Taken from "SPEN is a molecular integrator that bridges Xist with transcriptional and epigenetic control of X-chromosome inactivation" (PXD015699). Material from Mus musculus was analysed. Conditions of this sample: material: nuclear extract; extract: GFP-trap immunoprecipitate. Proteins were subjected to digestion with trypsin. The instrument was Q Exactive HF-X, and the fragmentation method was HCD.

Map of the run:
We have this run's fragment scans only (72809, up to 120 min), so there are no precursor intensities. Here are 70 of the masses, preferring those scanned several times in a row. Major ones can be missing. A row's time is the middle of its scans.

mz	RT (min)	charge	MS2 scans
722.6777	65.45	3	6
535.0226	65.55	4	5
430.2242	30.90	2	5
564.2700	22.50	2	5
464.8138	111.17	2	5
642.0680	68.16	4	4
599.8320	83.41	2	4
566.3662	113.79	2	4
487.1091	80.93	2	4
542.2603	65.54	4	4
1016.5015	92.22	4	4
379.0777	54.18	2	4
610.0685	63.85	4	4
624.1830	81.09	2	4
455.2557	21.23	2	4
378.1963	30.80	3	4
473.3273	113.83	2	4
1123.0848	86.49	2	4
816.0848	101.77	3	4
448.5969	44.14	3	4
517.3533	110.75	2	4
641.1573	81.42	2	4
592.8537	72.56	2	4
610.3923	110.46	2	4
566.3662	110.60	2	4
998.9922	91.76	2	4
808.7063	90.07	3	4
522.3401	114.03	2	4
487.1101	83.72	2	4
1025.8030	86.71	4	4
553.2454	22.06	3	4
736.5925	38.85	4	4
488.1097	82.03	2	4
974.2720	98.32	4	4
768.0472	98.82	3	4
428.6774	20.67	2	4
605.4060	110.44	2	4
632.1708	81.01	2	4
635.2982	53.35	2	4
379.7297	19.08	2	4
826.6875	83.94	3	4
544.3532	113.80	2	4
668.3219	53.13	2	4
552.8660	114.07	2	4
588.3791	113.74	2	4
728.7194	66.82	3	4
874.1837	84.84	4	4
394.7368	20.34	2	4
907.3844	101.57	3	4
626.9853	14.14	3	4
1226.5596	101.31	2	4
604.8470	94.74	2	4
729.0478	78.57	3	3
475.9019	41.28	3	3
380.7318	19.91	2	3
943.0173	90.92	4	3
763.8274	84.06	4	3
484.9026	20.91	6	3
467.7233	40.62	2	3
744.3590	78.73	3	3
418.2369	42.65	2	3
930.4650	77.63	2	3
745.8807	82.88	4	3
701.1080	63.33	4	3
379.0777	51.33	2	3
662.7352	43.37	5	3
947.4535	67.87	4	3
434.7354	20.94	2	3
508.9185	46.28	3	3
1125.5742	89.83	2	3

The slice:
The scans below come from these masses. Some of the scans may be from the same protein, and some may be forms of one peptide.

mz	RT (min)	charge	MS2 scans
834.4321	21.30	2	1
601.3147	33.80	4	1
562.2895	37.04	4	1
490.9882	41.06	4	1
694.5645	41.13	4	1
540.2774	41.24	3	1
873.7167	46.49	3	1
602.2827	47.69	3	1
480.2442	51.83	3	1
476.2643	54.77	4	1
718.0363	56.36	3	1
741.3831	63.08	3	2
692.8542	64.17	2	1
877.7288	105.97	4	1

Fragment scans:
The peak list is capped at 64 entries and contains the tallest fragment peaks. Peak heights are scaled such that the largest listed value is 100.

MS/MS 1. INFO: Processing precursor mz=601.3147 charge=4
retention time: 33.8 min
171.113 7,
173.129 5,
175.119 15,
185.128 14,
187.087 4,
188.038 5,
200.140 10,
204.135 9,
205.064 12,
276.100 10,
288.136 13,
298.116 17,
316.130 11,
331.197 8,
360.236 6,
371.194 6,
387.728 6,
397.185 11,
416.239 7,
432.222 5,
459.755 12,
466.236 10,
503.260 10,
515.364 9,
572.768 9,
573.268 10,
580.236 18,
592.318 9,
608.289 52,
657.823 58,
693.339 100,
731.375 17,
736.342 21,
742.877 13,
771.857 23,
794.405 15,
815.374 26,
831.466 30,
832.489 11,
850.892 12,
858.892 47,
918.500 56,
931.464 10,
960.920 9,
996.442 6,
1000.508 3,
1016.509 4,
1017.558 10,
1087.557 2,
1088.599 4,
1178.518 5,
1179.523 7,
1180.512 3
Interpretation: ARADREETTGGAVAVSGSGDVLKR
Probability correct: 90%
Not ruled out: none found
Protein: Bromodomain adjacent to zinc finger domain protein 2A (Baz2a, Q91YE5)
Marked peaks: 171.11 [int. AV] | 175.12 [y(1)] | 200.14 [y(3)-NH3++] | 387.73 [y(7)++] | 397.19 [b(4)-NH3] | 416.24 [y(8)++] | 459.76 [y(9)++] | 515.36 [y(4)] | 572.77 [b(11)++] | 573.27 [b(11)++ 13C] | 608.29 [b(12)++] | 657.82 [b(13)++] | 693.34 [b(14)++] | 742.88 [b(15)++] | 831.47 [y(8)] | 918.50 [y(9)] | 1017.56 [y(10)] | 1088.60 [y(11)]

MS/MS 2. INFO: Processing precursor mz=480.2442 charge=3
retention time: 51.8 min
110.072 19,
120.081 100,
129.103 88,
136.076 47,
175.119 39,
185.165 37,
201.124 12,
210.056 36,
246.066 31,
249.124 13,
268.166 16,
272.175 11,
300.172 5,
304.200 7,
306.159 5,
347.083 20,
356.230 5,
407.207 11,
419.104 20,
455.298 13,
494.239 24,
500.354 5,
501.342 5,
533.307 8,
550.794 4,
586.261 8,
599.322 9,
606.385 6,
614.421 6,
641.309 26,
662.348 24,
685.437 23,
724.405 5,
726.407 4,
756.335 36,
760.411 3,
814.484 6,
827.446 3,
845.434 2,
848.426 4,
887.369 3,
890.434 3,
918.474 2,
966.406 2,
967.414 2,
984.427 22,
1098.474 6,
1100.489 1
Interpretation: VIKNPMDFSTMR
Probability correct: 99%
Not ruled out: none found
Protein: Bromodomain adjacent to zinc finger domain protein 2A (Baz2a, Q91YE5)
Marked peaks: 120.08 [imm. F] | 175.12 [y(1)] | 185.17 [a(2)] | 268.17 [b(5)-NH3++] | 306.16 [y(2)] | 356.23 [int. IKN] | 407.21 [y(3)] | 455.30 [b(4)] | 494.24 [y(4)] | 641.31 [y(5)] | 756.34 [y(6)] | 887.37 [y(7)] | 984.43 [y(8)] | 1098.47 [y(9)]

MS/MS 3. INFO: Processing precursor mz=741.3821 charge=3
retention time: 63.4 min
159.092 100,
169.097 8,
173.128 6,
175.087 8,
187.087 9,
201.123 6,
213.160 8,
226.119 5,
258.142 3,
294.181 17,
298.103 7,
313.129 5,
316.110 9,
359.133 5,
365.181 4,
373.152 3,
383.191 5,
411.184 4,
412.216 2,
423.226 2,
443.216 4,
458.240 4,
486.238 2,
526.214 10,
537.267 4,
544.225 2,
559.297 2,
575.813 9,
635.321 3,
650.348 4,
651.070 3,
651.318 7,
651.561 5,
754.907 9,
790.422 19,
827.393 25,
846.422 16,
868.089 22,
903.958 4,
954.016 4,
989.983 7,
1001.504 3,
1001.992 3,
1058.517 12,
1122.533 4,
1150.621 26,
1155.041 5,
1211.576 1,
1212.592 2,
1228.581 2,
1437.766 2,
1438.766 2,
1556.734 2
Interpretation: EGEIDVAASSIPELERHIEK
Probability correct: 90%
Not ruled out: none found
Protein: Bromodomain adjacent to zinc finger domain protein 2A (Baz2a, Q91YE5)
Marked peaks: 258.14 [y(2)-H2O] | 298.10 [b(3)-H2O] | 316.11 [b(3)] | 411.18 [b(4)-H2O] | 526.21 [b(5)-H2O] | 544.23 [b(5)] | 575.81 [y(9)++] | 754.91 [y(13)++] | 790.42 [y(14)++] | 954.02 [y(17)++] | 1150.62 [y(9)] | 1437.77 [y(12)] | 1438.77 [y(12) 13C]

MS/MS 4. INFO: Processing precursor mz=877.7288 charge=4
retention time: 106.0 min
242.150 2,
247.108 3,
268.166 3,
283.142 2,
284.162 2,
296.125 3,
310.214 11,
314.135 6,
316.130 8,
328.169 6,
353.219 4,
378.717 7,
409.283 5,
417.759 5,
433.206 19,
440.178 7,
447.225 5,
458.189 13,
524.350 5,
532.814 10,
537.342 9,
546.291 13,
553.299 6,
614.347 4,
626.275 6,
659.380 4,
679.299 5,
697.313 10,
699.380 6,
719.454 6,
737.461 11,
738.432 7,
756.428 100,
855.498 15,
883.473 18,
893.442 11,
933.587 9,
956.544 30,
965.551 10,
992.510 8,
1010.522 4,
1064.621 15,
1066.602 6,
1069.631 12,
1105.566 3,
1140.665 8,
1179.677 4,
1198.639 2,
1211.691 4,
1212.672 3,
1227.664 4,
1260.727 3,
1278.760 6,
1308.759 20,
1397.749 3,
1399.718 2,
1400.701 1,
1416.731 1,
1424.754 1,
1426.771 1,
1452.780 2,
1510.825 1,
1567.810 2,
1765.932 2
Interpretation: TIPLVVQSLPMVYTSLPTDGSPAAITVPLIGGDGK
Probability correct: 90%
Not ruled out: none found
Protein: Krueppel-like factor 8 (Klf8, Q8BLM0)
Marked peaks: 296.13 [int. PTD-H2O] | 310.21 [int. PLV] | 314.14 [int. PTD] | 328.17 [int. PMV] | 353.22 [int. PAAI] | 378.72 [y(8)++] | 409.28 [int. PLVV] | 433.21 [y(5)] | 458.19 [int. PTDGS] | 524.35 [b(5)] | 537.34 [int. PLVVQ] | 546.29 [y(6)] | 553.30 [int. PLIGGD] | 659.38 [y(7)] | 756.43 [y(8)] | 855.50 [y(9)] | 883.47 [y(19)++] | 933.59 [b(9)-H2O] | 956.54 [y(10)] | 1069.63 [y(11)] | 1140.67 [y(12)] | 1179.68 [b(11)] | 1211.69 [y(13)] | 1260.73 [b(12)-H2O] | 1278.76 [b(12)] | 1308.76 [y(14)] | 1765.93 [y(19)]

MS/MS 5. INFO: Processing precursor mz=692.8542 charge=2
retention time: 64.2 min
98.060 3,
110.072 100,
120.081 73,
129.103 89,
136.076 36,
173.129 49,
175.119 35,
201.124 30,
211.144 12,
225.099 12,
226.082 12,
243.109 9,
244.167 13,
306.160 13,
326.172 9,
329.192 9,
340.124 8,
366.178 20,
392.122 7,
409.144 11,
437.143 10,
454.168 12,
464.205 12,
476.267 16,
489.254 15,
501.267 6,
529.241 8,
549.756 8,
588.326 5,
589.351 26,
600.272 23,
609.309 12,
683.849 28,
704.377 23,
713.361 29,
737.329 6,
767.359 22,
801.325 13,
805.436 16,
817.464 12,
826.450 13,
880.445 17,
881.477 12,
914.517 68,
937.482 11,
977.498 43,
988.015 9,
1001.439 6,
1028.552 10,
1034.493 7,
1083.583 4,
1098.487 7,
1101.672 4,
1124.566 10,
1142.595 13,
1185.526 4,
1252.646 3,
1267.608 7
Interpretation: QNNNPLDLAVMR
Probability correct: 99%
Not ruled out: none found
Protein: Bromodomain adjacent to zinc finger domain protein 2A (Baz2a, Q91YE5)
Marked peaks: 175.12 [y(1)] | 225.10 [b(2)-H2O] | 226.08 [b(2)-NH3] | 243.11 [b(2)] | 306.16 [y(2)] | 326.17 [int. PLD] | 340.12 [b(3)-NH3] | 454.17 [b(4)-NH3] | 476.27 [y(4)] | 589.35 [y(5)] | 683.85 [precursor-H2O++] | 704.38 [y(6)] | 817.46 [y(7)] | 914.52 [y(8)] | 1028.55 [y(9)] | 1142.60 [y(10)]

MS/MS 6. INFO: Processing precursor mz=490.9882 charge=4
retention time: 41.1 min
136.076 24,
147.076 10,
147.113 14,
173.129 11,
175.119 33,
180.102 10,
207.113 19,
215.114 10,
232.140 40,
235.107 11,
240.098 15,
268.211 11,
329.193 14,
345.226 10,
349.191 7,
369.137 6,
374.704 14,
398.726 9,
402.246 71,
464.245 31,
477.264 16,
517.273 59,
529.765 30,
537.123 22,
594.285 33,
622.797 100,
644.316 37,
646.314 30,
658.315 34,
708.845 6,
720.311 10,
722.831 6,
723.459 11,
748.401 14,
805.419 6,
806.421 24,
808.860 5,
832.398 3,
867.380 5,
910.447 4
Interpretation: RTGRPEVMMEGAEDGLGR
Probability correct: 99%
Not ruled out: none found
Protein: Bromodomain adjacent to zinc finger domain protein 2A (Baz2a, Q91YE5)
Marked peaks: 175.12 [y(1)] | 215.11 [y(2)-NH3] | 232.14 [y(2)] | 345.23 [y(3)] | 349.19 [b(6)++] | 398.73 [b(7)++] | 402.25 [y(4)] | 464.25 [b(8)++] | 517.27 [y(5)] | 529.77 [b(9)++] | 594.29 [b(10)++] | 622.80 [b(11)++] | 646.31 [y(6)] | 658.32 [b(12)++] | 722.83 [b(13)++] | 808.86 [b(15)++]

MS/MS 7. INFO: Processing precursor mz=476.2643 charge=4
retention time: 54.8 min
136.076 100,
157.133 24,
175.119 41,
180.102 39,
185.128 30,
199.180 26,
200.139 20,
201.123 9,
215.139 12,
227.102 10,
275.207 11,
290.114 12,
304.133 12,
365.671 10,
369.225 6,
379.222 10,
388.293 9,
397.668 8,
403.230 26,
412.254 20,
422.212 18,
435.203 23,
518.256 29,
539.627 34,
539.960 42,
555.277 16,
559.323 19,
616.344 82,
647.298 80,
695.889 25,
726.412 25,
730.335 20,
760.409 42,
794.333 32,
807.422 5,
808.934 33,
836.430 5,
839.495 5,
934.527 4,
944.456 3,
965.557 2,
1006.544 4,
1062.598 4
Interpretation: IATPEEVRLPLQHGWR
Probability correct: 90%
Not ruled out: none found
Protein: Bromodomain adjacent to zinc finger domain protein 2A (Baz2a, Q91YE5)
Marked peaks: 157.13 [a(2)] | 175.12 [y(1)] | 185.13 [b(2)] | 539.63 [y(13)+++] | 539.96 [y(13)+++ 13C] | 555.28 [y(4)] | 695.89 [y(11)++] | 760.41 [y(12)++] | 808.93 [y(13)++]

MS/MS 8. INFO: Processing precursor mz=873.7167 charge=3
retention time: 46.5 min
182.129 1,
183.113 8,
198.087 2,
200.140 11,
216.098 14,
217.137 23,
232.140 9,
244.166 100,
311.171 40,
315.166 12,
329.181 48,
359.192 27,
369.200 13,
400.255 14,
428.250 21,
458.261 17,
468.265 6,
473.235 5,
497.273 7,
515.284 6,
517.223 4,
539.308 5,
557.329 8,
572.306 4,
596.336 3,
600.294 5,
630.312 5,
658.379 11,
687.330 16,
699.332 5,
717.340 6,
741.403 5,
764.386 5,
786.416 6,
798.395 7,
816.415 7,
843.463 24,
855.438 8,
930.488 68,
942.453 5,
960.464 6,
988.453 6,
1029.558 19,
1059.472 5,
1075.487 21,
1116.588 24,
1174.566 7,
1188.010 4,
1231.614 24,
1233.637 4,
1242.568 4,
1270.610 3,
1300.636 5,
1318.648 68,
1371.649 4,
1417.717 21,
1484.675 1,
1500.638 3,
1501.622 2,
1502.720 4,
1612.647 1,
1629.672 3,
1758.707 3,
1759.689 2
Interpretation: IMEETSGIEEEEEEENTTAVHGR
Probability correct: 90%
Not ruled out: none found
Protein: Bromodomain adjacent to zinc finger domain protein 2A (Baz2a, Q91YE5)
Marked peaks: 217.14 [a(2)] | 232.14 [y(2)] | 369.20 [y(3)] | 468.27 [y(4)] | 539.31 [y(5)] | 741.40 [y(7)] | 855.44 [y(8)] | 1188.01 [y(21)++] | 1242.57 [y(11)] | 1500.64 [y(13)] | 1612.65 [y(14)-NH3] | 1629.67 [y(14)] | 1758.71 [y(15)]
Looks chimeric with: LSQVSDSVSGQTVVDPK (2+, m/z 873.45): 244.17 [y(2)] | 329.18 [b(3)] | 359.19 [y(3)] | 428.25 [b(4)] | 458.26 [y(4)] | 515.28 [b(5)] | 557.33 [y(5)] | 630.31 [b(6)] | 658.38 [y(6)] | 717.34 [b(7)] | 930.49 [y(9)] | 960.46 [b(10)] | 1029.56 [y(10)] | 1116.59 [y(11)] | 1231.61 [y(12)] | 1318.65 [y(13)] | 1417.72 [y(14)] | 1502.72 [b(15)]

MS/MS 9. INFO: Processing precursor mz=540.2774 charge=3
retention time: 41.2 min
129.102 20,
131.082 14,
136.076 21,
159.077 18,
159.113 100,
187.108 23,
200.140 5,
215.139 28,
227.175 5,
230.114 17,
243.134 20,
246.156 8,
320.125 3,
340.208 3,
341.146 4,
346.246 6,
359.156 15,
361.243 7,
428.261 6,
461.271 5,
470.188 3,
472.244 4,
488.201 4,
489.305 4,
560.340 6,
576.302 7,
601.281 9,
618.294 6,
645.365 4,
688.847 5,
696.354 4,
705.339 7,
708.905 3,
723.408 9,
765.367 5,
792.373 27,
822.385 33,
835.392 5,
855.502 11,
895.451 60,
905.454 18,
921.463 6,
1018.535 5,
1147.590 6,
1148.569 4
Interpretation: LETQEILSEDDKAK
Probability correct: 99%
Not ruled out: none found
Protein: Bromodomain adjacent to zinc finger domain protein 2A (Baz2a, Q91YE5)
Marked peaks: 129.10 [y(1)-H2O] | 200.14 [y(2)-H2O] | 215.14 [a(2)] | 243.13 [b(2)] | 341.15 [int. ETQ-H2O] | 346.25 [y(3)] | 359.16 [int. ETQ] | 461.27 [y(4)] | 472.24 [b(4)] | 488.20 [int. ETQE] | 576.30 [y(5)] | 601.28 [b(5)] | 688.85 [y(12)++] | 696.35 [b(6)-H2O] | 705.34 [y(6)] | 792.37 [y(7)] | 905.45 [y(8)] | 1018.54 [y(9)] | 1147.59 [y(10)]

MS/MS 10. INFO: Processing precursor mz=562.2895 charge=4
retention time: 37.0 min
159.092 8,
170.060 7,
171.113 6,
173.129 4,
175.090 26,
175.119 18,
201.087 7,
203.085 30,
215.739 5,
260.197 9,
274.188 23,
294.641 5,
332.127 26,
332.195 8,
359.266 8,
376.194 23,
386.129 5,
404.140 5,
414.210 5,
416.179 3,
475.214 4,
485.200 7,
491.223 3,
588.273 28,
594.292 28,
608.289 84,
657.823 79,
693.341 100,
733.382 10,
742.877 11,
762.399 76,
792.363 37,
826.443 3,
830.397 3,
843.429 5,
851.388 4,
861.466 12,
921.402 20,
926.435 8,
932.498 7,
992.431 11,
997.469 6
Relative to scan 1, this peptide measures about 156.10 Da lighter. Shared peaks include that scan's b(12)++, b(13)++, b(14)++ and b(15)++. Shifted by that mass: that scan's y(4) to 359.27 (y(3) here), y(9) to 762.40 (y(8) here), y(10) to 861.47 (y(9) here), y(11) to 932.50 (y(10) here).
Interpretation: ARADREETTGGAVAVSGSGDVLK
Probability correct: 90%
Not ruled out: none found
Protein: Bromodomain adjacent to zinc finger domain protein 2A (Baz2a, Q91YE5)
Marked peaks: 171.11 [int. AV] | 260.20 [y(2)] | 359.27 [y(3)] | 414.21 [b(4)] | 608.29 [b(12)++] | 657.82 [b(13)++] | 693.34 [b(14)++] | 742.88 [b(15)++] | 762.40 [y(8)] | 861.47 [y(9)] | 932.50 [y(10)]
Looks chimeric with: MAEFGPDSGGR (2+, m/z 562.25): 175.12 [y(1)] | 203.09 [b(2)] | 332.13 [b(3)] | 376.19 [y(4)] | 491.22 [y(5)] | 588.27 [y(6)] | 792.36 [y(8)] | 921.40 [y(9)]

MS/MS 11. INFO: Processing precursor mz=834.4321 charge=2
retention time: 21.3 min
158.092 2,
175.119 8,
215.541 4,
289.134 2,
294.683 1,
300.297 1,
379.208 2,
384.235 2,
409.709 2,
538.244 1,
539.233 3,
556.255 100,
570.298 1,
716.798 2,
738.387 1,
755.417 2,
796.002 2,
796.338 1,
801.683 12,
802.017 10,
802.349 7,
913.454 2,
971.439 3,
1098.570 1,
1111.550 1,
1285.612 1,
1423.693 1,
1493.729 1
Interpretation: VQRGENQTPVQGQAR
Probability correct: 90%
Not ruled out: none found
Protein: a variant or close relative of Bromodomain adjacent to zinc finger domain protein 2A (Baz2a, Q91YE5)
Marked peaks: 158.09 [y(1)-NH3] | 175.12 [y(1)] | 384.24 [b(3)] | 570.30 [b(5)] | 738.39 [y(7)-NH3] | 755.42 [y(7)] | 913.45 [b(8)] | 1098.57 [y(10)] | 1423.69 [y(13)-NH3] | 1493.73 [b(14)]

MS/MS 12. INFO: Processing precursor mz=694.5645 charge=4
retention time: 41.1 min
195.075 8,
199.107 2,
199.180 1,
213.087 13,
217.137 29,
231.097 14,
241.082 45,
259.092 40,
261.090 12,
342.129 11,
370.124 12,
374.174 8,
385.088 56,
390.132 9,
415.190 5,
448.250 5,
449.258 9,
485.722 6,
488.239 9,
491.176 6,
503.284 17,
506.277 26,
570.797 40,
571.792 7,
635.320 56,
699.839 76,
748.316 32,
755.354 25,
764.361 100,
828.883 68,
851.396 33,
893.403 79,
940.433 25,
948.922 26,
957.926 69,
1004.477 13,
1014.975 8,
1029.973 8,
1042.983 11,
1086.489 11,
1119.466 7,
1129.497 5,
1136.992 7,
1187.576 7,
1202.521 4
Interpretation: IMEETSGIEEEEEEENTTAVHGRR
Probability correct: 99%
Not ruled out: none found
Protein: Bromodomain adjacent to zinc finger domain protein 2A (Baz2a, Q91YE5)
Marked peaks: 213.09 [int. ET-H2O] | 217.14 [a(2)] | 231.10 [int. ET] | 241.08 [int. EE-H2O] | 259.09 [int. EE] | 261.09 [int. ME] | 374.17 [b(3)] | 390.13 [int. MEE] | 449.26 [y(8)++] | 506.28 [y(9)++] | 570.80 [y(10)++] | 635.32 [y(11)++] | 699.84 [y(12)++] | 748.32 [b(7)] | 755.35 [y(13)-H2O++] | 764.36 [y(13)++] | 828.88 [y(14)++] | 893.40 [y(15)++] | 948.92 [y(16)-H2O++] | 957.93 [y(16)++] | 1042.98 [y(18)++] | 1086.49 [y(19)++]

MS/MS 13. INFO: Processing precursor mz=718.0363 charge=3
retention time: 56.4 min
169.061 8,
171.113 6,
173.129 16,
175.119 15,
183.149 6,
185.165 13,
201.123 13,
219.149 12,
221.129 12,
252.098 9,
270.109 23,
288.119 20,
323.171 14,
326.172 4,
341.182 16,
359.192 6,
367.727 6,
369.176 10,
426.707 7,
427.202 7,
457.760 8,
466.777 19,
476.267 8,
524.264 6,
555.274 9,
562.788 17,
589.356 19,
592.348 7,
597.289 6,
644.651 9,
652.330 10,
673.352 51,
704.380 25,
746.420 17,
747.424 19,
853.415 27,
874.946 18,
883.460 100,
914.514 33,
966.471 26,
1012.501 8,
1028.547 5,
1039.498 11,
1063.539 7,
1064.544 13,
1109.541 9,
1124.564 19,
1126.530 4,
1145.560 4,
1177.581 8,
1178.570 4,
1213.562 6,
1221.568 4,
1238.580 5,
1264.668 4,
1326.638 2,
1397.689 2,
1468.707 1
Relative to scan 5, this peptide measures about 767.39 Da heavier. Shared peaks include scan 5's y(1), y(4), y(5), y(6), y(8) and y(9).
Interpretation: EGTVPQRQNNNPLDLAVMR
Probability correct: 90%
Not ruled out: none found
Protein: Bromodomain adjacent to zinc finger domain protein 2A (Baz2a, Q91YE5)
Marked peaks: 169.06 [b(2)-H2O] | 171.11 [int. AV] | 173.13 [int. TV-CO] | 175.12 [y(1)] | 201.12 [int. TV] | 270.11 [b(3)-H2O] | 288.12 [b(3)] | 326.17 [int. PLD] | 369.18 [b(4)-H2O] | 457.76 [y(8)++] | 476.27 [y(4)] | 562.79 [y(10)-H2O++] | 589.36 [y(5)] | 704.38 [y(6)] | 874.95 [y(15)-NH3++] | 883.46 [y(15)++] | 914.51 [y(8)] | 1028.55 [y(9)] | 1124.56 [b(10)] | 1221.57 [b(11)-NH3] | 1238.58 [b(11)]

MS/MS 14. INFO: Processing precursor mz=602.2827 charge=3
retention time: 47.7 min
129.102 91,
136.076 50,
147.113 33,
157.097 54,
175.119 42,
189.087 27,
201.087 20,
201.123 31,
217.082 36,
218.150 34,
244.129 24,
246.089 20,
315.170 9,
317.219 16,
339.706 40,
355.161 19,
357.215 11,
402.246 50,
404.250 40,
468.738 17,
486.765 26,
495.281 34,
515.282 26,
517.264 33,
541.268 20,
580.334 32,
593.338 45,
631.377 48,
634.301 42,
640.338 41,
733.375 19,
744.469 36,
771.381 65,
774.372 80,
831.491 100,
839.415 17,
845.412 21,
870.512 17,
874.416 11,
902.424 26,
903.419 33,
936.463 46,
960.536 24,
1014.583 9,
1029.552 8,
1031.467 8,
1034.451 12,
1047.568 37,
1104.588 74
Relative to scan 6, the neutral mass is about 156.10 Da lighter. Shared peaks include scan 6's y(1), y(4) and y(5).
Interpretation: TGRPEVMMEGAEDGLGR
Probability correct: 99%
Not ruled out: none found
Protein: Bromodomain adjacent to zinc finger domain protein 2A (Baz2a, Q91YE5)
Marked peaks: 175.12 [y(1)] | 402.25 [y(4)] | 517.26 [y(5)] | 541.27 [b(5)] | 640.34 [b(6)] | 771.38 [b(7)] | 774.37 [y(8)] | 902.42 [b(8)] | 903.42 [y(9)] | 1031.47 [b(9)] | 1034.45 [y(10)]
Looks chimeric with: VGSESLNLSVAK (2+, m/z 602.33): 147.11 [y(1)] | 157.10 [b(2)] | 218.15 [y(2)] | 244.13 [b(3)] | 317.22 [y(3)] | 404.25 [y(4)] | 631.38 [y(6)] | 831.49 [y(8)] | 960.54 [y(9)] | 1047.57 [y(10)] | 1104.59 [y(11)]

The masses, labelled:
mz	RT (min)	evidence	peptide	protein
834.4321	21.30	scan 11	VQRGENQTPVQGQAR	a variant or close relative of Baz2a
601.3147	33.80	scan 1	ARADREETTGGAVAVSGSGDVLKR	Baz2a
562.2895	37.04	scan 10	ARADREETTGGAVAVSGSGDVLK	Baz2a
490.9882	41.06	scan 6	RTGRPEVMMEGAEDGLGR	Baz2a
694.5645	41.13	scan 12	IMEETSGIEEEEEEENTTAVHGRR	Baz2a
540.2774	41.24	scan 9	LETQEILSEDDKAK	Baz2a
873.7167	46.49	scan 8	IMEETSGIEEEEEEENTTAVHGR	Baz2a
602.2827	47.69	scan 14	TGRPEVMMEGAEDGLGR	Baz2a
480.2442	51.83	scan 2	VIKNPMDFSTMR	Baz2a
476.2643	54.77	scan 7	IATPEEVRLPLQHGWR	Baz2a
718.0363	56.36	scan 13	EGTVPQRQNNNPLDLAVMR	Baz2a
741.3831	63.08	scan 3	EGEIDVAASSIPELERHIEK	Baz2a
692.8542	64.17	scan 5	QNNNPLDLAVMR	Baz2a
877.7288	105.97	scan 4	TIPLVVQSLPMVYTSLPTDGSPAAITVPLIGGDGK	Klf8

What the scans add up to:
- Scans 1, 2, 3, 5, 6, 7, 8, 9, 10, 11, 12, 13 and 14: 13 peptides of Bromodomain adjacent to zinc finger domain protein 2A (Baz2a, Q91YE5) or of its close relatives.